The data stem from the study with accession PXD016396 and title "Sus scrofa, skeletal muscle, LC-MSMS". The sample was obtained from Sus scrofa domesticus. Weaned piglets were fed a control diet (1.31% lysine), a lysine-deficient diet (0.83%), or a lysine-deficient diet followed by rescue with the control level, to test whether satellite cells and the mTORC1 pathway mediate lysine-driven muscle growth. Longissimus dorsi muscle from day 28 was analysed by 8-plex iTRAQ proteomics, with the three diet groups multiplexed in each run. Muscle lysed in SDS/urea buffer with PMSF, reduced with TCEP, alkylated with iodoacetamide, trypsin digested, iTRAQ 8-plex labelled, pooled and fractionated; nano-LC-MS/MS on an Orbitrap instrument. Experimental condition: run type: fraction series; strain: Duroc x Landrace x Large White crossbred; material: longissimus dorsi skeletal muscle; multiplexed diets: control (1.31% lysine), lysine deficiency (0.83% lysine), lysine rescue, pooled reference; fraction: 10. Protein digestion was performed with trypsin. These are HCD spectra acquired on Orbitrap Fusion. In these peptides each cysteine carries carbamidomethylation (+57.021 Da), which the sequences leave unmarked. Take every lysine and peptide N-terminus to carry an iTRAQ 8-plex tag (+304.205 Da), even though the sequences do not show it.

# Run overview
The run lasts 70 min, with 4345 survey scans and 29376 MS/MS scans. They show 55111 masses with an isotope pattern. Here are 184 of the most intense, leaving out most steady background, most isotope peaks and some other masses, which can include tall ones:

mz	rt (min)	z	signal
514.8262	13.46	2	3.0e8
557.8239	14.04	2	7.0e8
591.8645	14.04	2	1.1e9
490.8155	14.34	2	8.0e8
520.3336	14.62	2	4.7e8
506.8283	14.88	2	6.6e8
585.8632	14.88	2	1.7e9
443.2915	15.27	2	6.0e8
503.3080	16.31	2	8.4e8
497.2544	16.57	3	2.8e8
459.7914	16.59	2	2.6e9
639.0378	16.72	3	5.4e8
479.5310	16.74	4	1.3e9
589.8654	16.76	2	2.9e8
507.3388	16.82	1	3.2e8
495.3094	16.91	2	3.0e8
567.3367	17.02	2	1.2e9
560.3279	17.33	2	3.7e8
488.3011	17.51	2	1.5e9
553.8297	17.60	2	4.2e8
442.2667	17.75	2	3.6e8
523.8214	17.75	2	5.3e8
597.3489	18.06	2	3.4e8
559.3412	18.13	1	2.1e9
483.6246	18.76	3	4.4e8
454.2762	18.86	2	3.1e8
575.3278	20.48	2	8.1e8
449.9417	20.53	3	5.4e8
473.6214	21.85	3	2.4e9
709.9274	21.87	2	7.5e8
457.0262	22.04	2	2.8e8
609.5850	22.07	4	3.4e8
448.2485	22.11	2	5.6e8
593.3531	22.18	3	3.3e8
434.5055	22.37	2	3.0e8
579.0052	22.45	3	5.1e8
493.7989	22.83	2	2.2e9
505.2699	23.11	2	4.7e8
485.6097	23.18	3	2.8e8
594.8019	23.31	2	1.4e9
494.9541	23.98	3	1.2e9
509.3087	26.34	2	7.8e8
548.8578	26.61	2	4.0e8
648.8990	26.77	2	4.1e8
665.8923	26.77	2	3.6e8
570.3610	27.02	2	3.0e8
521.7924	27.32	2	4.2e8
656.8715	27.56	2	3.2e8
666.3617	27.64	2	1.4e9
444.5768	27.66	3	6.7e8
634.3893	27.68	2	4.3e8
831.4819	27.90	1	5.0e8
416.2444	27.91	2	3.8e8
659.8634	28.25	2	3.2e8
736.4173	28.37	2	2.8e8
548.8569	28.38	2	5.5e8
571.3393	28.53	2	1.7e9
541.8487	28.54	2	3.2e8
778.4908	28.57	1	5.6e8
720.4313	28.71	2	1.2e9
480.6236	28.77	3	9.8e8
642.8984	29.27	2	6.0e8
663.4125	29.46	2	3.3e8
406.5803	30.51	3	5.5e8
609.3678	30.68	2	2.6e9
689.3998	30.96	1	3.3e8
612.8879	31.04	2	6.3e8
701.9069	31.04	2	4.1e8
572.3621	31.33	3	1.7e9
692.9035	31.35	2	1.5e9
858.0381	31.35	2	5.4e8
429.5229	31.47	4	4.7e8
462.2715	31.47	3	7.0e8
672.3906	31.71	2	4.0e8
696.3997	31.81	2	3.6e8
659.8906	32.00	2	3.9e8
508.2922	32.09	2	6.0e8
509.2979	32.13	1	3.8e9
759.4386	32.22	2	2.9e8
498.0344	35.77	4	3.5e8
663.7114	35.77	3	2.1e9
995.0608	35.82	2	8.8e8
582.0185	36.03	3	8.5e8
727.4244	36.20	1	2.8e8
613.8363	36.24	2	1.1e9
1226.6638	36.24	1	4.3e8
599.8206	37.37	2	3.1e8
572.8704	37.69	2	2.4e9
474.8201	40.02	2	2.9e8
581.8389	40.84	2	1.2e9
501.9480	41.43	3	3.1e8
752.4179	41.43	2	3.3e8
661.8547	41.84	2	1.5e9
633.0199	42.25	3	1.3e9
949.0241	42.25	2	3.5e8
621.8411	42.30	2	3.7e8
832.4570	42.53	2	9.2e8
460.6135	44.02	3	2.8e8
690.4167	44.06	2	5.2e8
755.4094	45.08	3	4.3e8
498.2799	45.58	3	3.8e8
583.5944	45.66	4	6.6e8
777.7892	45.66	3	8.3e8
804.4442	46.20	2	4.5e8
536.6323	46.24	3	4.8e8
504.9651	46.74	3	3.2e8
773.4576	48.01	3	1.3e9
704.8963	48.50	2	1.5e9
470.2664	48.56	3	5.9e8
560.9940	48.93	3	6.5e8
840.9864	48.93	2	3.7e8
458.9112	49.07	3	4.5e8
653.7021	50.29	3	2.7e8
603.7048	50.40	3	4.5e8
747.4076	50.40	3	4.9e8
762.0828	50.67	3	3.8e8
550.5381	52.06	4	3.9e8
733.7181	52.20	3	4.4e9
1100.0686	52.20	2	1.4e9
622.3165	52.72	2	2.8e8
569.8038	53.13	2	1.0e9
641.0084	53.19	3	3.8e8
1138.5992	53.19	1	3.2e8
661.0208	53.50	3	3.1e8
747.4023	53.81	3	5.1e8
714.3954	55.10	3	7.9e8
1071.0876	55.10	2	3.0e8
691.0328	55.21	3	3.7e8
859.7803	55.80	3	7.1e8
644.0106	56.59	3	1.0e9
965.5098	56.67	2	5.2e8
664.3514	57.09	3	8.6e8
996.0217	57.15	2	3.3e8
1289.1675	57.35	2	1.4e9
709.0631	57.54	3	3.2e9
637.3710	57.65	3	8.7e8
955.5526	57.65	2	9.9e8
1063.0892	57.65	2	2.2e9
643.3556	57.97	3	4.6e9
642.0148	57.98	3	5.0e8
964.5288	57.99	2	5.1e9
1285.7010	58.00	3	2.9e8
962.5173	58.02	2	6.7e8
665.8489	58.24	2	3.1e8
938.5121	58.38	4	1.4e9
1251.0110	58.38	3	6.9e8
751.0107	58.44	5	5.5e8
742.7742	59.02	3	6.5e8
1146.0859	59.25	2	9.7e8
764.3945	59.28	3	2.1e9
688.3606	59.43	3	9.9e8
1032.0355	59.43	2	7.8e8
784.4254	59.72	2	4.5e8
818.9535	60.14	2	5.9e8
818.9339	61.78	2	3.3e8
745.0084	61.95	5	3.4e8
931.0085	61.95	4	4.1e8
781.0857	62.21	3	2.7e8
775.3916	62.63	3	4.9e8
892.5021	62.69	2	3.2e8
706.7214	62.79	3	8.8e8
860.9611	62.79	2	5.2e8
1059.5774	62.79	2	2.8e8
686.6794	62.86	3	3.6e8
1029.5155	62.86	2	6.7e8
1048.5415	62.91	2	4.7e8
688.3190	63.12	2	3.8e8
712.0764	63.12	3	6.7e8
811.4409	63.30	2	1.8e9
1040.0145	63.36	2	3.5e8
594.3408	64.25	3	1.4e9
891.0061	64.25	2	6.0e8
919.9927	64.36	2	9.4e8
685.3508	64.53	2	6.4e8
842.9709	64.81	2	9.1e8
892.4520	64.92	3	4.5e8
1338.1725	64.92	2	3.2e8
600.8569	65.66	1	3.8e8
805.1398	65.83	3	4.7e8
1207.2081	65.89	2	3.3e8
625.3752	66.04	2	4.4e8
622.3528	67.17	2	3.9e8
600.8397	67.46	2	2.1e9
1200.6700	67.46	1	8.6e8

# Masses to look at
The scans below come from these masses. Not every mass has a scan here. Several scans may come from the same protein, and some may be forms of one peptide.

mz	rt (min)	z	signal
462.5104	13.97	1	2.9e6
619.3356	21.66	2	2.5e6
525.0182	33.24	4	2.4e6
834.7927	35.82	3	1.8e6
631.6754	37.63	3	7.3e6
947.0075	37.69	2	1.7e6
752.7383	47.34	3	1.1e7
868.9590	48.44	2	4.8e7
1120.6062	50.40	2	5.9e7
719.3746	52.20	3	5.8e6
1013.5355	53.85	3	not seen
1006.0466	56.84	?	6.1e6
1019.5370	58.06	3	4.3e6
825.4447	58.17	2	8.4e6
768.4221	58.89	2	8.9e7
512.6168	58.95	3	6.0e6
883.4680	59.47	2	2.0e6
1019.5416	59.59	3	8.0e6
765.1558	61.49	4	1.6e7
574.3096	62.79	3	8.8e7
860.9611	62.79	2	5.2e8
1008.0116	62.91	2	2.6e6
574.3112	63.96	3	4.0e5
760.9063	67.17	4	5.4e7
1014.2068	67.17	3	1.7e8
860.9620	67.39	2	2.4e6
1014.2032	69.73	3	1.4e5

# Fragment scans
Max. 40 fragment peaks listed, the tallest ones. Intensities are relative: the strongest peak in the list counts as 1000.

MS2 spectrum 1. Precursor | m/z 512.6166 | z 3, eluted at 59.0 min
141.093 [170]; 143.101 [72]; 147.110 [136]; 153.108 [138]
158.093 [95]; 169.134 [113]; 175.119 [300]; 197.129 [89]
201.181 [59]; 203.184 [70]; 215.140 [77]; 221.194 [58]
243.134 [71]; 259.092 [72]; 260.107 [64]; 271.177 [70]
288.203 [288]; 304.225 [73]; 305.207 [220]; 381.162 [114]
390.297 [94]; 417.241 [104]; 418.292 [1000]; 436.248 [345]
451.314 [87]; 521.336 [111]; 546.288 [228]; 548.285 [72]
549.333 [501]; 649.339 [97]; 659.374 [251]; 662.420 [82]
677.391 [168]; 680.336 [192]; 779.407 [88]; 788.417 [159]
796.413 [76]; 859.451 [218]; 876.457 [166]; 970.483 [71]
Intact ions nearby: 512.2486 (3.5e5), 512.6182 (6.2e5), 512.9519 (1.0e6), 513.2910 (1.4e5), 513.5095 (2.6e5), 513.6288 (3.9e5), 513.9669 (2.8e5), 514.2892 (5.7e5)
Fragment annotation: y1 +R = 175.119 | y2 +L = 288.203 | y3 +E = 417.241 | y4 +E = 546.288 | y5 +I = 659.374 | y6 +E = 788.417 | y7 +A = 859.451 | b1 +L = 418.292 | b2 +M = 549.333 | b3 +Q = 677.391 | y1-NH3 = 158.093 | y2-NH3 = 271.177 | y8-NH3 = 970.483 | a1 = 390.297 | a2 = 521.336 | internal-EI-CO = 215.140 | internal-EI = 243.134 | internal-EE = 259.092 | internal-MQ = 260.107
Top candidate: LMQAEIEELR [confident]
Protein: Myosin-4 (MYH4, Q9TV62)

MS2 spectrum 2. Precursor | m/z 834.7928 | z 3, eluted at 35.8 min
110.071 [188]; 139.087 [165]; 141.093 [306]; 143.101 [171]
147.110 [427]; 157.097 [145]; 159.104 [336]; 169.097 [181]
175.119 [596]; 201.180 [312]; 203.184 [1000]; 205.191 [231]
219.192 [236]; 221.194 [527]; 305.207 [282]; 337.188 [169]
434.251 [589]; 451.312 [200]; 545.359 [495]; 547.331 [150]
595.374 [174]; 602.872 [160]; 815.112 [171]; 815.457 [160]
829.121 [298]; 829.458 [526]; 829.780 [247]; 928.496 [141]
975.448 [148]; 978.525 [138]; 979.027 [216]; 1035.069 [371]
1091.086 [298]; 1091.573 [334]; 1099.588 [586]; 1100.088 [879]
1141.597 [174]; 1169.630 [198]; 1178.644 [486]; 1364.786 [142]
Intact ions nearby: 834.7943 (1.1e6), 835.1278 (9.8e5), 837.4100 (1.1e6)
Fragment annotation: y1 +R = 175.119 | y6(2+) = 545.359 | y7(2+) +D = 602.872 | y13(2+) = 978.525 | y14(2+) +L = 1035.069 | b1 +E = 434.251 | b2 +L = 547.331 | b13-NH3(2+) = 1099.588 | precursor-NH3(3+) = 829.121 | precursor-NH3(3+) M+1 = 829.458 | y13(2+) M+1 = 979.027 | b13-NH3(2+) M+1 = 1100.088
Top candidate: ELTYQTEEDRKNVLR [fairly confident]
Protein: Myosin-4 (MYH4, Q9TV62)

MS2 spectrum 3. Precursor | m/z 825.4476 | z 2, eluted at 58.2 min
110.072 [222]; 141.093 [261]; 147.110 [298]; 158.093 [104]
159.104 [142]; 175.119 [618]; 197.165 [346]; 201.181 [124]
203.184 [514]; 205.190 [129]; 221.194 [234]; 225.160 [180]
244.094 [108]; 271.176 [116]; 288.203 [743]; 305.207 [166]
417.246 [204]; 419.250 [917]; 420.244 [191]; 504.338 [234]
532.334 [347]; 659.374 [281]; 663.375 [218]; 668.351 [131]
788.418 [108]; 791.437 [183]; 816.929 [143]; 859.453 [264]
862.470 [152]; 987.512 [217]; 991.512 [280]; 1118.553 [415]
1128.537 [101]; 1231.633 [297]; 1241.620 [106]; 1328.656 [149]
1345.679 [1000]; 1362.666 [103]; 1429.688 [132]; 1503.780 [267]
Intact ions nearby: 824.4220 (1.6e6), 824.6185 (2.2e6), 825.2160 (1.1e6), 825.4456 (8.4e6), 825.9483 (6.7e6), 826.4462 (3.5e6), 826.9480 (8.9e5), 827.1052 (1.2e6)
Compared with scan 1, the neutral mass is about 114.05 Da heavier. Shared peaks include scan 1's y1, y2, y3, y5, y6 and y7. Moved by the same mass: that scan's b1 to 532.334 (b2 here), b2 to 663.375 (b3 here), b3 to 791.437 (b4 here).
Fragment annotation: y1 +R = 175.119 | y2 +L = 288.203 | y3 +E = 417.246 | y5 +IE = 659.374 | y6 +E = 788.418 | y7 +A = 859.453 | y8 +Q = 987.512 | y9 +M = 1118.553 | y10 +L = 1231.633 | b1 +N = 419.250 | b2 +L = 532.334 | b3 +M = 663.375 | b4 +Q = 791.437 | b5 +A = 862.470 | b6 +E = 991.512 | b9 +IEE = 1362.666 | y1-NH3 = 158.093 | y2-NH3 = 271.176 | b9-NH3 = 1345.679 | a2 = 504.338 | precursor-NH3(2+) = 816.929
Top candidate: NLMQAEIEELR [confident]
Protein: Myosin-4 (MYH4, Q9TV62)

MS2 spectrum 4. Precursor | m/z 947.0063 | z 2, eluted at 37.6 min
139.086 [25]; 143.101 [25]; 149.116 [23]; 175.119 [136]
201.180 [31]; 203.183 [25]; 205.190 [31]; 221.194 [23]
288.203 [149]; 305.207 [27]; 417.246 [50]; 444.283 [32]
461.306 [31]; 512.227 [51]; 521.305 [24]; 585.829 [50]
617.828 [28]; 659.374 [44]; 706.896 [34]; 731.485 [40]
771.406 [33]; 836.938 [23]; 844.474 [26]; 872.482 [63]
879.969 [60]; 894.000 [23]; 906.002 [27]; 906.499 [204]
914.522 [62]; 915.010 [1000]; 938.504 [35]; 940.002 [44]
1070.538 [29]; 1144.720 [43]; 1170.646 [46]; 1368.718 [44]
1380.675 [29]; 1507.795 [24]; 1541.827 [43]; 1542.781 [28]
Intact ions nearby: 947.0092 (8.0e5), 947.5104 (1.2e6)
Against scan 3, the neutral mass is about 243.12 Da heavier. Shared peaks include that scan's y1, y2, y3 and y5.
Fragment annotation: y1 +R = 175.119 | y2 +L = 288.203 | y3 +E = 417.246 | y5 +IE = 659.374 | b8(2+) = 617.828 | y12-CH4SO = 1368.718 | b11-CH4SO = 1541.827 | precursor-CH4SO(2+) = 915.010 | precursor-NH3(2+) = 938.504
Top candidate: RANLM(+15.99)QAEIEELR [confident]
Protein: Myosin-4 (MYH4, Q9TV62)

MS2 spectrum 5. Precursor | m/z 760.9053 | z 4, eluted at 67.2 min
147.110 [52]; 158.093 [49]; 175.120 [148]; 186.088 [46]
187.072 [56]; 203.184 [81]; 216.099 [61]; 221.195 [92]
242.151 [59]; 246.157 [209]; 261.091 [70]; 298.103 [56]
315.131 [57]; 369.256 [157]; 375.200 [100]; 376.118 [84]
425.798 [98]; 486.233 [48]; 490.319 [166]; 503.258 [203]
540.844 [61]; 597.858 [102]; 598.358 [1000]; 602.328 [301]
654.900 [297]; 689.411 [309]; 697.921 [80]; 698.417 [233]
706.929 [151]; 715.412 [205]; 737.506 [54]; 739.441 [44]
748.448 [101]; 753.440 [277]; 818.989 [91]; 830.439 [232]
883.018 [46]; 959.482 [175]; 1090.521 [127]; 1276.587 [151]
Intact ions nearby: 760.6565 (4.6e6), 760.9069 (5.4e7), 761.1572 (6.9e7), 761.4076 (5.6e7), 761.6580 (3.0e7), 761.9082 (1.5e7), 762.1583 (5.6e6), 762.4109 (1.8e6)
Fragment annotation: y1 +R = 175.120 | y2 +A = 246.157 | y3 +E = 375.200 | y4 +Q = 503.258 | y5 +V = 602.328 | y6 +I = 715.412 | y7 +D = 830.439 | y8 +E = 959.482 | y9 +M = 1090.521 | y11 +GE = 1276.587 | b1 +K = 737.506 | b1(2+) = 369.256 | b2(2+) +L = 425.798 | b3(2+) +E = 490.319 | b4(2+) +T = 540.844 | b5(2+) +D = 598.358 | b6(2+) +I = 654.900 | b7(2+) +S = 698.417 | b9(2+) +QI = 818.989 | b10(2+) +Q = 883.018 | y1-NH3 = 158.093 | y4-NH3 = 486.233 | b7-H2O(2+) = 689.411 | b8-H2O(2+) = 753.440 | internal-QG = 186.088 | internal-GE = 187.072 | internal-SQ = 216.099 | internal-QI = 242.151 | internal-EM = 261.091 | internal-QGE = 315.131 | internal-MED = 376.118
Top candidate: KLETDISQIQGEMEDIVQEAR [confident]
Protein: Myosin-4 (MYH4, Q9TV62)

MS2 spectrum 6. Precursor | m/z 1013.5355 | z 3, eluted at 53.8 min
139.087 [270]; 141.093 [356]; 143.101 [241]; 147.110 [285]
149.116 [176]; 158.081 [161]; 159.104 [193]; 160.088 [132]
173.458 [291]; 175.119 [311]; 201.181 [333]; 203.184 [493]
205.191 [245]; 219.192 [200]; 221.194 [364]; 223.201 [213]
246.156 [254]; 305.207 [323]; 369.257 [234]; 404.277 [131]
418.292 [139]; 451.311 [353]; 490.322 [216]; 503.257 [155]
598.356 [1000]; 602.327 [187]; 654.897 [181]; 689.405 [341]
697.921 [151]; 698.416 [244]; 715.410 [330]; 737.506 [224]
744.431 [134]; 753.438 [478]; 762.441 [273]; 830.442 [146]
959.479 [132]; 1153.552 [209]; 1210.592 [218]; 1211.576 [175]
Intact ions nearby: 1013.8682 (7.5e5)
Fragment annotation: none
Top candidate: unassigned

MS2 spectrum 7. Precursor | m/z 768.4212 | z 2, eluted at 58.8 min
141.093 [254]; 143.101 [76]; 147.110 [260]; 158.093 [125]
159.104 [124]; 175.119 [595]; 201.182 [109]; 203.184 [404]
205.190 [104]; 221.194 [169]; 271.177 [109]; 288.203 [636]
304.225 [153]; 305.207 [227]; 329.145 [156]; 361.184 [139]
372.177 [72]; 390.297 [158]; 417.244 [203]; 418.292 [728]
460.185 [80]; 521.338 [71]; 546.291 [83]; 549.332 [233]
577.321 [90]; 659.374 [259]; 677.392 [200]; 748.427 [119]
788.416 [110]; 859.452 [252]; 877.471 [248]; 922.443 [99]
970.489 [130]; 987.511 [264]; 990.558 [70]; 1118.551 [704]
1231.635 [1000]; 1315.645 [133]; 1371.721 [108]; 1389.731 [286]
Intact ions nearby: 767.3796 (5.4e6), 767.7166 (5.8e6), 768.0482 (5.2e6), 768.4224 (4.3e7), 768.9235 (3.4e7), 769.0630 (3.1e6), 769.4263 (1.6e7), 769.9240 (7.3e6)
Same neutral mass as scan 1, in a different charge state and at about the same time. The peaks in common include scan 1's b3, y1, y2, y3, y4, y5, y6 and y7.
Fragment annotation: y1 +R = 175.119 | y2 +L = 288.203 | y3 +E = 417.244 | y4 +E = 546.291 | y5 +I = 659.374 | y6 +E = 788.416 | y7 +A = 859.452 | y8 +Q = 987.511 | y9 +M = 1118.551 | b1 +L = 418.292 | b2 +M = 549.332 | b3 +Q = 677.392 | b4 +A = 748.427 | b5 +E = 877.471 | b6 +I = 990.558 | y1-NH3 = 158.093 | y2-NH3 = 271.177 | y8-NH3 = 970.489 | b8-NH3 = 1231.635 | a1 = 390.297 | a2 = 521.338 | internal-QAE = 329.145 | internal-EIE = 372.177 | internal-MQAE = 460.185
Top candidate: LMQAEIEELR [confident]
Protein: Myosin-4 (MYH4, Q9TV62)

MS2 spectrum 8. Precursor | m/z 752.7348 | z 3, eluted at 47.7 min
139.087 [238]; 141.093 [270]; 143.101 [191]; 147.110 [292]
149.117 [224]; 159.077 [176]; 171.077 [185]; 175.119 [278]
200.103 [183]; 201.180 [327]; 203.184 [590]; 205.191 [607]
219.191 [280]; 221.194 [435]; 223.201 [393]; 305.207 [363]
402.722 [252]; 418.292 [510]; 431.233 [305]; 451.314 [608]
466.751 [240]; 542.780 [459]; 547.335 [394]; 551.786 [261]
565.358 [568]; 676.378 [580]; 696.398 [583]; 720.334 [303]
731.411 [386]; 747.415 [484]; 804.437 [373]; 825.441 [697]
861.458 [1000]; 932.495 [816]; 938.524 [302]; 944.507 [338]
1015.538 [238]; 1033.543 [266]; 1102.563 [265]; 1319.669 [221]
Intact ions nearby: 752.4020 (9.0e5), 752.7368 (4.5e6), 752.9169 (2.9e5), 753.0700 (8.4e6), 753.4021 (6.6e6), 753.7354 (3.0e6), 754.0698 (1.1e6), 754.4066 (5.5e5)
Fragment annotation: y1 +R = 175.119 | b4 = 720.334 | precursor-CH4SO(3+) = 731.411
Top candidate: GQDDLKEQLAM(+15.99)VER [tentative]
Protein: Myosin-4 (MYH4, Q9TV62), if the peptide is right
Probable second peptide in the scan: LEEAGGATSAQIEMNK/3 at m/z 753.07, with b2 = 547.335 | y2 = 565.358 | b3 = 676.378 | y3 = 696.398 | b4 = 747.415 | b5 = 804.437 | y4 = 825.441 | b6 = 861.458 | b7 = 932.495 | y5 = 938.524 | b8 = 1033.543 | b11 = 1319.669

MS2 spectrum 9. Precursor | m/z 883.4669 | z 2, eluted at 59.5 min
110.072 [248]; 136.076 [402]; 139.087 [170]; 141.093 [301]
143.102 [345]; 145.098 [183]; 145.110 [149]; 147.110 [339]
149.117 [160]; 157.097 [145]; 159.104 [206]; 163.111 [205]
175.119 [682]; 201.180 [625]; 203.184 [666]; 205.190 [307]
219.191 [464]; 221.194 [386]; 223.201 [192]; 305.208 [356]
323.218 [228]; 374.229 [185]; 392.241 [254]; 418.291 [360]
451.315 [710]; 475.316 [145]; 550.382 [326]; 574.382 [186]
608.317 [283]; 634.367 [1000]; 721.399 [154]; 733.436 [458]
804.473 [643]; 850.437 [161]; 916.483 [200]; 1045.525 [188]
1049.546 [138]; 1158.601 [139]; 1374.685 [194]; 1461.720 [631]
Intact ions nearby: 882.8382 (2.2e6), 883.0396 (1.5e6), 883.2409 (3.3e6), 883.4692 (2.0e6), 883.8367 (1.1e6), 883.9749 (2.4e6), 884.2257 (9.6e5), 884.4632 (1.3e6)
Fragment annotation: y1 +R = 175.119 | y8 = 916.483 | y9 +E = 1045.525 | y10 +I = 1158.601 | y12 +SE = 1374.685 | b1 +S = 392.241 | b3 +SE = 608.317 | b4 +I = 721.399 | b5 +E = 850.437 | b7 +QA = 1049.546
Top candidate: SSEIEQAVQSLDR [confident]
Protein: Actin-related protein 2/3 complex subunit 5 (A0A4X1UHH9)

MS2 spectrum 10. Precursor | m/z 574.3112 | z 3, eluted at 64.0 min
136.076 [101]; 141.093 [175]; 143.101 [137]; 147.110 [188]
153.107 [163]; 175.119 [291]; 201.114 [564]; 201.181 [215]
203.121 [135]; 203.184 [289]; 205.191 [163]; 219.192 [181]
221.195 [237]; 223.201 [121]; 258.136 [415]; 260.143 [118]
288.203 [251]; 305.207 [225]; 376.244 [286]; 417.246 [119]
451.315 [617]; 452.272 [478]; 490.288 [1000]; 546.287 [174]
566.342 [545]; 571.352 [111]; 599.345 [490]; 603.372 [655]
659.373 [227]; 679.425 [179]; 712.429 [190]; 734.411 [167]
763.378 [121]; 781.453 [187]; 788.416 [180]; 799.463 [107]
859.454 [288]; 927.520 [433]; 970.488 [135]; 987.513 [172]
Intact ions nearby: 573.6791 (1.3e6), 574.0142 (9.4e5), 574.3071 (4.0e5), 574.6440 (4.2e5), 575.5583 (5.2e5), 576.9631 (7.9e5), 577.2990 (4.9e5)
Against scan 3, this peptide measures about 71.03 Da heavier. The peaks in common include scan 3's y1, y2, y3, y5, y6, y7 and y8. Shifted by that mass: scan 3's b2 to 603.372 (b3 here), b3 to 734.411 (b4 here).
Fragment annotation: y1 +R = 175.119 | y2 +L = 288.203 | y3 +E = 417.246 | y4 +E = 546.287 | y5 +I = 659.373 | y6 +E = 788.416 | y7 +A = 859.454 | y8 +Q = 987.513 | b3 +ANL = 603.372 | b4 +M = 734.411 | y8-NH3 = 970.488
Top candidate: ANLMQAEIEELR [confident]
Protein: Myosin-4 (MYH4, Q9TV62)

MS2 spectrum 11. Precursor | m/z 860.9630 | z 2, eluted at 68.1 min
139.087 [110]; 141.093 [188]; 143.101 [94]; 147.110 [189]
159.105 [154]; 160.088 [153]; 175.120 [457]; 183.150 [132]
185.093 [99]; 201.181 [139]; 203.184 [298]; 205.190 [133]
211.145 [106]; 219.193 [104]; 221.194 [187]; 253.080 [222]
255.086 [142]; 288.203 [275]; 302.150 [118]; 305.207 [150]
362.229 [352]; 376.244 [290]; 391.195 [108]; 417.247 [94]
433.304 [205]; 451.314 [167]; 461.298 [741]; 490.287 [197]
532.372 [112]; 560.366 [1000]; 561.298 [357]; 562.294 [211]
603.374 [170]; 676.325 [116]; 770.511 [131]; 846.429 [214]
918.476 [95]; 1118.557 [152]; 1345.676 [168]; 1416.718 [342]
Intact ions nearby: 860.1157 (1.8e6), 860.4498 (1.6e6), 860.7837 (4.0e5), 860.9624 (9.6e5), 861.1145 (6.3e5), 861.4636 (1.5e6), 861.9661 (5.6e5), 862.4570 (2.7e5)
The same neutral mass as scan 10, at another charge, but 4 min later. Shared peaks include scan 10's b3, y1, y2 and y3.
Fragment annotation: y1 +R = 175.120 | y2 +L = 288.203 | y3 +E = 417.247 | y9 = 1118.557 | y11 +NL = 1345.676 | b1 +A = 376.244 | b2 +N = 490.287 | b3 +L = 603.374 | b10-NH3 = 1416.718
Top candidate: ANLMQAEIEELR [confident]
Protein: Myosin-4 (MYH4, Q9TV62)

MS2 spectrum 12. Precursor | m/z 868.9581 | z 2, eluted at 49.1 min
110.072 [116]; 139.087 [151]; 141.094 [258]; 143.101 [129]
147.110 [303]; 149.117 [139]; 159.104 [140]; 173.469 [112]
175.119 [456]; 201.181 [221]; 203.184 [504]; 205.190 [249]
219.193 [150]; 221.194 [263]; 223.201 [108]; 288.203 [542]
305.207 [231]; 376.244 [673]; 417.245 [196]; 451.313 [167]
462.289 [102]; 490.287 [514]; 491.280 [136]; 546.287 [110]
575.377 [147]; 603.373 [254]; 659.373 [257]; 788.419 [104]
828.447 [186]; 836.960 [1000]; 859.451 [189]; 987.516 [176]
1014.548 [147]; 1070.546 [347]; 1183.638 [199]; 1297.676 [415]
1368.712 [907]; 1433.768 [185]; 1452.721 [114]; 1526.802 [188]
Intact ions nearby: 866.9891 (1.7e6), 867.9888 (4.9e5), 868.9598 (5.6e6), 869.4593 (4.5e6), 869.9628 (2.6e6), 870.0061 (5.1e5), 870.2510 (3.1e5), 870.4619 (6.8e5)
Relative to scan 10, this peptide measures about 15.99 Da heavier. Shared peaks include scan 10's y1, y2, y3, y4, y5, y6, y7 and y8.
Fragment annotation: y1 +R = 175.119 | y2 +L = 288.203 | y3 +E = 417.245 | y4 +E = 546.287 | y5 +I = 659.373 | y6 +E = 788.419 | y7 +A = 859.451 | y8 +Q = 987.516 | b1 +A = 376.244 | b2 +N = 490.287 | b3 +L = 603.373 | y9-CH4SO = 1070.546 | y10-CH4SO = 1183.638 | y11-CH4SO = 1297.676 | b7-CH4SO = 1014.548 | a3 = 575.377 | precursor-CH4SO(2+) = 836.960
Top candidate: ANLM(+15.99)QAEIEELR [confident]
Protein: Myosin-4 (MYH4, Q9TV62)

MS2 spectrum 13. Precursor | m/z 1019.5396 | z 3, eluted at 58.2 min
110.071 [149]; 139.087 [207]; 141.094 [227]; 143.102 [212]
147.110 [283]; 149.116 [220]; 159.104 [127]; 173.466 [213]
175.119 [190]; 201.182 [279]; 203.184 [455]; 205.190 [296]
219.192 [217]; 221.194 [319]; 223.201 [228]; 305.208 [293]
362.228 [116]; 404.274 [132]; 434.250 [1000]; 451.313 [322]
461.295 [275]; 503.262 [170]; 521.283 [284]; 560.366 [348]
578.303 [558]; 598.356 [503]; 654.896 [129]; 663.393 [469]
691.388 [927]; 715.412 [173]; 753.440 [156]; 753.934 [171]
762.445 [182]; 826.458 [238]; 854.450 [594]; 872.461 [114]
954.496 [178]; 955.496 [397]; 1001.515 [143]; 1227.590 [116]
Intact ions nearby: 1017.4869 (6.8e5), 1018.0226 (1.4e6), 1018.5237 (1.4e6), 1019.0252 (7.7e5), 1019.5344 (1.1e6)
Against scan 5, the neutral mass is about 16.00 Da heavier. Shared peaks include scan 5's b5(2+), b6(2+), y1, y4 and y6.
Fragment annotation: y1 +R = 175.119 | y4 +QEA = 503.262 | y6 +IV = 715.412 | b5(2+) = 598.356 | b6(2+) +I = 654.896 | b8(2+) +SQ = 762.445 | b8-H2O(2+) = 753.440 | b8-NH3(2+) = 753.934
Top candidate: KLETDISQIQGEM(+15.99)EDIVQEAR [fairly confident]
Protein: Myosin-4 (MYH4, Q9TV62)

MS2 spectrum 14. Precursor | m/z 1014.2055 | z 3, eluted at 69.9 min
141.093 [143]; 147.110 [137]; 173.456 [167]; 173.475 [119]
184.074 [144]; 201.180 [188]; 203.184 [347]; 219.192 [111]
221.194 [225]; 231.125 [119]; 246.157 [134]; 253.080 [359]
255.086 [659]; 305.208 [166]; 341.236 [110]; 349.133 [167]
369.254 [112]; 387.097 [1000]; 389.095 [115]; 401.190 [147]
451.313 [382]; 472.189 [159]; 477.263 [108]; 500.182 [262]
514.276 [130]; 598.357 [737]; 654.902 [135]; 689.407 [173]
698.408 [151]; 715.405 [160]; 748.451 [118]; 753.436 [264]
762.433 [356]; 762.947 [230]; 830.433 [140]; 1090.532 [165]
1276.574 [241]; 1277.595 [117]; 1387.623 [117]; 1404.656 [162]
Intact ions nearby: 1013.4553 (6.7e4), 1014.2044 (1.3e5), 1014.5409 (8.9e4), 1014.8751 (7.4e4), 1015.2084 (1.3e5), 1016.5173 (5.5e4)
Same neutral mass as scan 5, in a different charge state, but 3 min later. Shared peaks include scan 5's b5(2+), b6(2+), b7(2+), y2, y6, y7, y9 and y11.
Fragment annotation: y2 +AR = 246.157 | y6 = 715.405 | y7 +D = 830.433 | y9 +ME = 1090.532 | y11 +GE = 1276.574 | y12 +Q = 1404.656 | b1(2+) +K = 369.254 | b5(2+) = 598.357 | b6(2+) +I = 654.902 | b7(2+) +S = 698.408 | b8(2+) +Q = 762.433 | y12-NH3 = 1387.623 | b7-H2O(2+) = 689.407 | b8-H2O(2+) = 753.436 | intact tag = 305.208
Top candidate: KLETDISQIQGEMEDIVQEAR [confident]
Protein: Myosin-4 (MYH4, Q9TV62)

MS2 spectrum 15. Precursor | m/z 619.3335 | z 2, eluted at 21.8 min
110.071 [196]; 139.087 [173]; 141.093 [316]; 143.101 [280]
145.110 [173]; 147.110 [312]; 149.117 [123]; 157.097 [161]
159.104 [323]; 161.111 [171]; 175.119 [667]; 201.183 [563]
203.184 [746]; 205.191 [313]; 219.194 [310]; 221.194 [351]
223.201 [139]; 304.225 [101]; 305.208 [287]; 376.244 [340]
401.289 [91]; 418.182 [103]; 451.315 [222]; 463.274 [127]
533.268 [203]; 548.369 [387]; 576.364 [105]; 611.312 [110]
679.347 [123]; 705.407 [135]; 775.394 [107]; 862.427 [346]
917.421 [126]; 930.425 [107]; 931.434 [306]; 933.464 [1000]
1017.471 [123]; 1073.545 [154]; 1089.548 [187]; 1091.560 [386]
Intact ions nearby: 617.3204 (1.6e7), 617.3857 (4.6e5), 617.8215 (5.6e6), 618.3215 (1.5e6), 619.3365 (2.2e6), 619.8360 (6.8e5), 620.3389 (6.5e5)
Fragment annotation: y1 +R = 175.119 | y4 +QTE = 533.268 | y6 +LE = 775.394 | y7 +S = 862.427 | b1 +A = 376.244 | b2 +S = 463.274 | b3 +L = 576.364 | b4 +E = 705.407 | a3 = 548.369
Top candidate: ASLEQTER [confident]
Protein: Myosin-4 (MYH4, Q9TV62)

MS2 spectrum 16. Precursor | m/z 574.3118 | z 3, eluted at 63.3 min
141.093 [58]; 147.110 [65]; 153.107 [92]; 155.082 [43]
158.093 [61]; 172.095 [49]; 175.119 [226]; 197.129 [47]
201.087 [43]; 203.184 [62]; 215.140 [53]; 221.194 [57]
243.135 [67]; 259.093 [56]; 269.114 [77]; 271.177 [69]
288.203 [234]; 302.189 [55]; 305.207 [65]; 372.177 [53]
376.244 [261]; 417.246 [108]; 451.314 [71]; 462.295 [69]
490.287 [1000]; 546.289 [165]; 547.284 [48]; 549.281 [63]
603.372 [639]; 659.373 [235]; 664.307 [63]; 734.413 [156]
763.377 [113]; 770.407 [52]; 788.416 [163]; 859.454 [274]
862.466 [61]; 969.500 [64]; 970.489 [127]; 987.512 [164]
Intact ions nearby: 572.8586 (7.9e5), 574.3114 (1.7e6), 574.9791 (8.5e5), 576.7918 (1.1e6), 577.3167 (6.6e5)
Same precursor as scan 10. Recurring here: that scan's y1, y2, y3, y4, y5, y6, y7 and y8.
Fragment annotation: y1 +R = 175.119 | y2 +L = 288.203 | y3 +E = 417.246 | y4 +E = 546.289 | y5 +I = 659.373 | y6 +E = 788.416 | y7 +A = 859.454 | y8 +Q = 987.512 | b3 +ANL = 603.372 | b4 +M = 734.413 | y1-NH3 = 158.093 | y2-NH3 = 271.177 | y6-H2O = 770.407 | y8-H2O = 969.500 | y8-NH3 = 970.489 | a2 = 462.295 | internal-AE = 201.087 | internal-EI-CO = 215.140 | internal-EI = 243.135 | internal-EE = 259.093 | internal-EIE = 372.177
Top candidate: ANLMQAEIEELR [confident]
Protein: Myosin-4 (MYH4, Q9TV62)

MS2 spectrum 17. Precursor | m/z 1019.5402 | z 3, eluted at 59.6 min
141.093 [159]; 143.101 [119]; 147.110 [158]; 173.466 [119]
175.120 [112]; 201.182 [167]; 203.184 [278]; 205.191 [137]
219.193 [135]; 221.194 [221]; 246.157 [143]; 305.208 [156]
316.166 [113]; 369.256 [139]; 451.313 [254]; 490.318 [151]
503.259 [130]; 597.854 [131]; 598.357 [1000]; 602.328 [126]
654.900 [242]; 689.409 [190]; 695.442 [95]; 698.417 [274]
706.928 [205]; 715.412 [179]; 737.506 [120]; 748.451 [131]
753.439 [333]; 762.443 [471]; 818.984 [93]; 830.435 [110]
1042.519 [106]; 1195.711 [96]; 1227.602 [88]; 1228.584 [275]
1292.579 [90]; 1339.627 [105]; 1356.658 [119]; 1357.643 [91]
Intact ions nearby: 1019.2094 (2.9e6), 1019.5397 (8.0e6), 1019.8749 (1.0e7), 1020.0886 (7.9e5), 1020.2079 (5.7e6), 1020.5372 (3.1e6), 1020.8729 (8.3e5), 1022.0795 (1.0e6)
Same precursor as scan 13. Recurring here: that scan's b5(2+), b6(2+), b8(2+), y1, y4 and y6.
Fragment annotation: y1 +R = 175.120 | y2 +A = 246.157 | y4 +QE = 503.259 | y5 +V = 602.328 | y6 +I = 715.412 | y7 +D = 830.435 | y11 = 1292.579 | b1 +K = 737.506 | b1(2+) = 369.256 | b3(2+) +LE = 490.318 | b5 +TD = 1195.711 | b5(2+) = 598.357 | b6(2+) +I = 654.900 | b7(2+) +S = 698.417 | b8(2+) +Q = 762.443 | b9(2+) +I = 818.984 | y9-CH4SO = 1042.519 | y11-CH4SO = 1228.584 | b7-H2O(2+) = 689.409 | b8-H2O(2+) = 753.439
Top candidate: KLETDISQIQGEM(+15.99)EDIVQEAR [confident]
Protein: Myosin-4 (MYH4, Q9TV62)

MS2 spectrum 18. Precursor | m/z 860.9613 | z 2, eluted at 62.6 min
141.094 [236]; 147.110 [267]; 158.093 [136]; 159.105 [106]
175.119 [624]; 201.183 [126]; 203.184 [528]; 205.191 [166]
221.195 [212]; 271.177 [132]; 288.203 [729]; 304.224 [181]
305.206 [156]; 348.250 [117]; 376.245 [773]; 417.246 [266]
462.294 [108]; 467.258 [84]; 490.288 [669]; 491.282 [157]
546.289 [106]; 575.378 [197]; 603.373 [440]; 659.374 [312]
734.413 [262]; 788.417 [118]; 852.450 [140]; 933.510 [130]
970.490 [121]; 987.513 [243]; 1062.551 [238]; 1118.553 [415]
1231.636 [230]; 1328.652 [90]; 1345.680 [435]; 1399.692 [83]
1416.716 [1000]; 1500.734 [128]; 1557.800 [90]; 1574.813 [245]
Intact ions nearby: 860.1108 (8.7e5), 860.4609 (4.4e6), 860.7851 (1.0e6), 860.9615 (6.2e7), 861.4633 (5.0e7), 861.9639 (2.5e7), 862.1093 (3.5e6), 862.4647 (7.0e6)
Same precursor as scan 11, but 6 min earlier. Shared peaks include scan 11's b2, b3, y1, y2, y3, y9 and y11.
Fragment annotation: y1 +R = 175.119 | y2 +L = 288.203 | y3 +E = 417.246 | y4 +E = 546.289 | y5 +I = 659.374 | y6 +E = 788.417 | y8 +QA = 987.513 | y9 +M = 1118.553 | y10 +L = 1231.636 | y11 +N = 1345.680 | b2 +AN = 490.288 | b3 +L = 603.373 | b4 +M = 734.413 | b6 +QA = 933.510 | b7 +E = 1062.551 | y1-NH3 = 158.093 | y2-NH3 = 271.177 | y8-NH3 = 970.490 | y11-NH3 = 1328.652 | a2 = 462.294 | a3 = 575.378 | precursor-NH3(2+) = 852.450
Top candidate: ANLMQAEIEELR [confident]
Protein: Myosin-4 (MYH4, Q9TV62)

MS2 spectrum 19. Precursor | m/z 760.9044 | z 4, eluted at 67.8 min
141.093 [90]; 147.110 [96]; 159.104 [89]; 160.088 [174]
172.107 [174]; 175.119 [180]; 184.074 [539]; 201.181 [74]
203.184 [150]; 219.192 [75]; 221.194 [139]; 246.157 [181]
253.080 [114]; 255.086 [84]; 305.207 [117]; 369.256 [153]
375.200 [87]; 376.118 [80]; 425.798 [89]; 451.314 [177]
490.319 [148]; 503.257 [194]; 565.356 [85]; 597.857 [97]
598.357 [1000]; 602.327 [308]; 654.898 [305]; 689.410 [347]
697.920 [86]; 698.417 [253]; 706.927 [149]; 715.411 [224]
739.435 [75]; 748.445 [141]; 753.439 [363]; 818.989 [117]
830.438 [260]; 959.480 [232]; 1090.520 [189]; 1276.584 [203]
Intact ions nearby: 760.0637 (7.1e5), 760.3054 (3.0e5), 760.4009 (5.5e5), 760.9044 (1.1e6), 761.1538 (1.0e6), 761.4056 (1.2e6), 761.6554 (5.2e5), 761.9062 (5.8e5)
Same precursor as scan 5. The peaks in common include that scan's y3, y4, y5, y6, y7, y8, y9 and y11.
Fragment annotation: y1 +R = 175.119 | y2 +A = 246.157 | y3 +E = 375.200 | y4 +Q = 503.257 | y5 +V = 602.327 | y6 +I = 715.411 | y7 +D = 830.438 | y8 +E = 959.480 | y9 +M = 1090.520 | y11 +GE = 1276.584 | b1(2+) +K = 369.256 | b2(2+) +L = 425.798 | b3(2+) +E = 490.319 | b5(2+) +TD = 598.357 | b6(2+) +I = 654.898 | b7(2+) +S = 698.417 | b9(2+) +QI = 818.989 | b7-H2O(2+) = 689.410 | b8-H2O(2+) = 753.439 | internal-MED = 376.118
Top candidate: KLETDISQIQGEMEDIVQEAR [confident]
Protein: Myosin-4 (MYH4, Q9TV62)

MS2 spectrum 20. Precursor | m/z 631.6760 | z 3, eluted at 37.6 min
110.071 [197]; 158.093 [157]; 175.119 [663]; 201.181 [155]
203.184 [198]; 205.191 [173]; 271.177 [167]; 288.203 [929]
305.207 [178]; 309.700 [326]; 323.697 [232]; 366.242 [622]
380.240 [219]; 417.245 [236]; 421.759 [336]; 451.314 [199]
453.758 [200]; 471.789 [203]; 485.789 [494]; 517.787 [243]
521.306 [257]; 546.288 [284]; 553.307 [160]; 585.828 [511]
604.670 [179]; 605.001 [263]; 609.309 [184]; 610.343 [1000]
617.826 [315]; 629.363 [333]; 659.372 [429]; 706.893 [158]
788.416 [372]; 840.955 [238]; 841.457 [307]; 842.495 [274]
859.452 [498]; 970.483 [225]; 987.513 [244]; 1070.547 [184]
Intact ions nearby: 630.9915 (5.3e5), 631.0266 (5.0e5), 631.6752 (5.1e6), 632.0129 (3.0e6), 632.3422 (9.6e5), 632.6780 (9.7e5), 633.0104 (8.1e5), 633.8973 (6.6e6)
The same neutral mass as scan 4, at another charge and at about the same time. Recurring here: scan 4's b8(2+), y1, y2, y3 and y5.
Fragment annotation: y1 +R = 175.119 | y2 +L = 288.203 | y3 +E = 417.245 | y4 +E = 546.288 | y5 +I = 659.372 | y6 +E = 788.416 | y7 +A = 859.452 | y8 +Q = 987.513 | b3(2+) +RAN = 323.697 | b4(2+) +L = 380.240 | b5(2+) +M(+15.99) = 453.758 | b6(2+) +Q = 517.787 | b7(2+) +A = 553.307 | b8(2+) +E = 617.826 | y1-NH3 = 158.093 | y2-NH3 = 271.177 | y8-NH3 = 970.483 | y9-CH4SO = 1070.547 | b3-NH3 = 629.363 | b8-NH3(2+) = 609.309 | precursor-CH4SO(3+) = 610.343
Top candidate: RANLM(+15.99)QAEIEELR [confident]
Protein: Myosin-4 (MYH4, Q9TV62)

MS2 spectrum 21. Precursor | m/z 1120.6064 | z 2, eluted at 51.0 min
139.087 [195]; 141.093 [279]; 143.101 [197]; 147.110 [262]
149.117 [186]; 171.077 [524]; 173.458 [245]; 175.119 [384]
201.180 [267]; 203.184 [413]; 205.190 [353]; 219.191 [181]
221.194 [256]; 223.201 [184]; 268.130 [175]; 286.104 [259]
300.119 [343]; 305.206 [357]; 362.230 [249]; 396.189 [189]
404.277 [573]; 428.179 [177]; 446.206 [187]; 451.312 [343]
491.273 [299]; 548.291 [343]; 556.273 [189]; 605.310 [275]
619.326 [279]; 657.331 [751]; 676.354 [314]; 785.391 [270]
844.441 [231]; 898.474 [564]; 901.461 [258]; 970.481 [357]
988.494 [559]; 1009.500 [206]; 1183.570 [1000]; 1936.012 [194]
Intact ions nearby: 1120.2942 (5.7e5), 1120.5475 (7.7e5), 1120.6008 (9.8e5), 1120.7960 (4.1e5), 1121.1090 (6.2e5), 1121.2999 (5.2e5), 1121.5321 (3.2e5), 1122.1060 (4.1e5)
Fragment annotation: y1 +R = 175.119 | b1 +G = 362.230 | b3 +QD = 605.310
Top candidate: GQDDLKEQLAMVER [tentative]
Protein: Myosin-4 (MYH4, Q9TV62), if the peptide is right

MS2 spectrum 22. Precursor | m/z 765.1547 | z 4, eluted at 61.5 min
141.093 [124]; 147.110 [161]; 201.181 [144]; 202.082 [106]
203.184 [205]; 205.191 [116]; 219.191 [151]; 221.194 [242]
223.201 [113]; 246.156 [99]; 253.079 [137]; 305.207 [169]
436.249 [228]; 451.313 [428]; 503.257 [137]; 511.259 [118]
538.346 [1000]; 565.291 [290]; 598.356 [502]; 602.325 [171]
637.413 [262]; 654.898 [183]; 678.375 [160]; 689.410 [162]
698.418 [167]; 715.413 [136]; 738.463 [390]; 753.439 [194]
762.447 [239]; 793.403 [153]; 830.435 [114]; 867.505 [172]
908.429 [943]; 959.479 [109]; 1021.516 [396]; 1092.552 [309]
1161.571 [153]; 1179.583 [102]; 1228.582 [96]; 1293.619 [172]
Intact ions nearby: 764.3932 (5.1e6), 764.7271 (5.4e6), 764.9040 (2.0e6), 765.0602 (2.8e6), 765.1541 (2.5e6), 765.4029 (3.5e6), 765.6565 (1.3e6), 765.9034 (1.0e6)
Fragment annotation: y2 +AR = 246.156 | y4 +QE = 503.257 | y5 +V = 602.325 | y6 +I = 715.413 | y7 +D = 830.435 | y8 +E = 959.479 | b5(2+) = 598.356 | b6(2+) +I = 654.898 | b7(2+) +S = 698.418 | b8(2+) +Q = 762.447 | y11-CH4SO = 1228.582 | b7-H2O(2+) = 689.410 | b8-H2O(2+) = 753.439
Top candidate: KLETDISQIQGEM(+15.99)EDIVQEAR as its M+1 isotope [confident]
Protein: Myosin-4 (MYH4, Q9TV62)

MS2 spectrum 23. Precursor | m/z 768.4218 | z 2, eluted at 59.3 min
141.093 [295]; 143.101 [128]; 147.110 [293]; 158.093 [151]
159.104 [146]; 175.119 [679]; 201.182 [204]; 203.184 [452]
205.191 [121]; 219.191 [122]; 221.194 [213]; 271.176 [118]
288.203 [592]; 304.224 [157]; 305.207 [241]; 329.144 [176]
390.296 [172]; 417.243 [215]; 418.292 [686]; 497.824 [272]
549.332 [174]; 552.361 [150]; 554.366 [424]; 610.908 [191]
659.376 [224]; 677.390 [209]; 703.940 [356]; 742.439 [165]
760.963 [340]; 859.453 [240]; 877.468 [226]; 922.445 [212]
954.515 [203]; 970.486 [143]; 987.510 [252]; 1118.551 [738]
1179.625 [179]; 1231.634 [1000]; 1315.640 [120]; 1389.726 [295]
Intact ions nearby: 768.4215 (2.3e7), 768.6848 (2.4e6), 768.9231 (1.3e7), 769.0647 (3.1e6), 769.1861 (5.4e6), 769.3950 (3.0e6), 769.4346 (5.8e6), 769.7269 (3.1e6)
Same neutral mass as scan 1, in a different charge state and at about the same time. Recurring here: scan 1's b1, b2, b3, y1, y2, y3, y5 and y7.
Fragment annotation: y1 +R = 175.119 | y2 +L = 288.203 | y3 +E = 417.243 | y5 +IE = 659.376 | y7 +AE = 859.453 | y8 +Q = 987.510 | y9 +M = 1118.551 | b1 +L = 418.292 | b2 +M = 549.332 | b3 +Q = 677.390 | b5 +AE = 877.468 | y1-NH3 = 158.093 | y2-NH3 = 271.176 | y8-NH3 = 970.486 | b8-NH3 = 1231.634 | a1 = 390.296 | internal-QAE = 329.144
Top candidate: LMQAEIEELR [confident]
Protein: Myosin-4 (MYH4, Q9TV62)

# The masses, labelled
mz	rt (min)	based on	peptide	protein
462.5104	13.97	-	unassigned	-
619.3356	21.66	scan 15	ASLEQTER	MYH4
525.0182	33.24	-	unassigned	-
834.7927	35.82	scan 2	ELTYQTEEDRKNVLR	MYH4
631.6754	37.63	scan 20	RANLM(+15.99)QAEIEELR	MYH4
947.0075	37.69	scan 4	RANLM(+15.99)QAEIEELR	MYH4
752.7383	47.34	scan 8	GQDDLKEQLAM(+15.99)VER (uncertain)	MYH4, if the peptide is right
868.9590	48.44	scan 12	ANLM(+15.99)QAEIEELR	MYH4
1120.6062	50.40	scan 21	GQDDLKEQLAMVER (uncertain)	MYH4, if the peptide is right
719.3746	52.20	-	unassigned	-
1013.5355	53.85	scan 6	unassigned	-
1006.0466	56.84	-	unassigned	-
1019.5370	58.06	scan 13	KLETDISQIQGEM(+15.99)EDIVQEAR	MYH4
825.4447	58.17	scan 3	NLMQAEIEELR	MYH4
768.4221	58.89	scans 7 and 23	LMQAEIEELR	MYH4
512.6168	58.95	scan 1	LMQAEIEELR	MYH4
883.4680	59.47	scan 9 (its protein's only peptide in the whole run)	SSEIEQAVQSLDR	Actin-related protein 2/3 complex subunit 5 (A0A4X1UHH9) (rests on one peptide)
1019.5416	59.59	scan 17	KLETDISQIQGEM(+15.99)EDIVQEAR	MYH4
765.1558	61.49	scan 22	KLETDISQIQGEM(+15.99)EDIVQEAR as its M+1 isotope	MYH4
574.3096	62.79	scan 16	ANLMQAEIEELR	MYH4
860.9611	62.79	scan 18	ANLMQAEIEELR	MYH4
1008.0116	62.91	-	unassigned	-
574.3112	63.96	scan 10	ANLMQAEIEELR	MYH4
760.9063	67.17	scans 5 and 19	KLETDISQIQGEMEDIVQEAR	MYH4
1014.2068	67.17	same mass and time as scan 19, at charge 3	KLETDISQIQGEMEDIVQEAR	MYH4
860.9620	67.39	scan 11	ANLMQAEIEELR	MYH4
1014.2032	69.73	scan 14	KLETDISQIQGEMEDIVQEAR	MYH4

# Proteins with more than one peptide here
- Scans 1, 2, 3, 4, 5, 7, 10, 11, 12, 13, 14, 15, 16, 17, 18, 19, 20, 22 and 23: 7 peptides of Myosin-4 (MYH4, Q9TV62). These scans cover residues 1679-1699, 1731-1751 and 1851-1865 of its 1937 residues. Scans 8 and 21 may belong here too.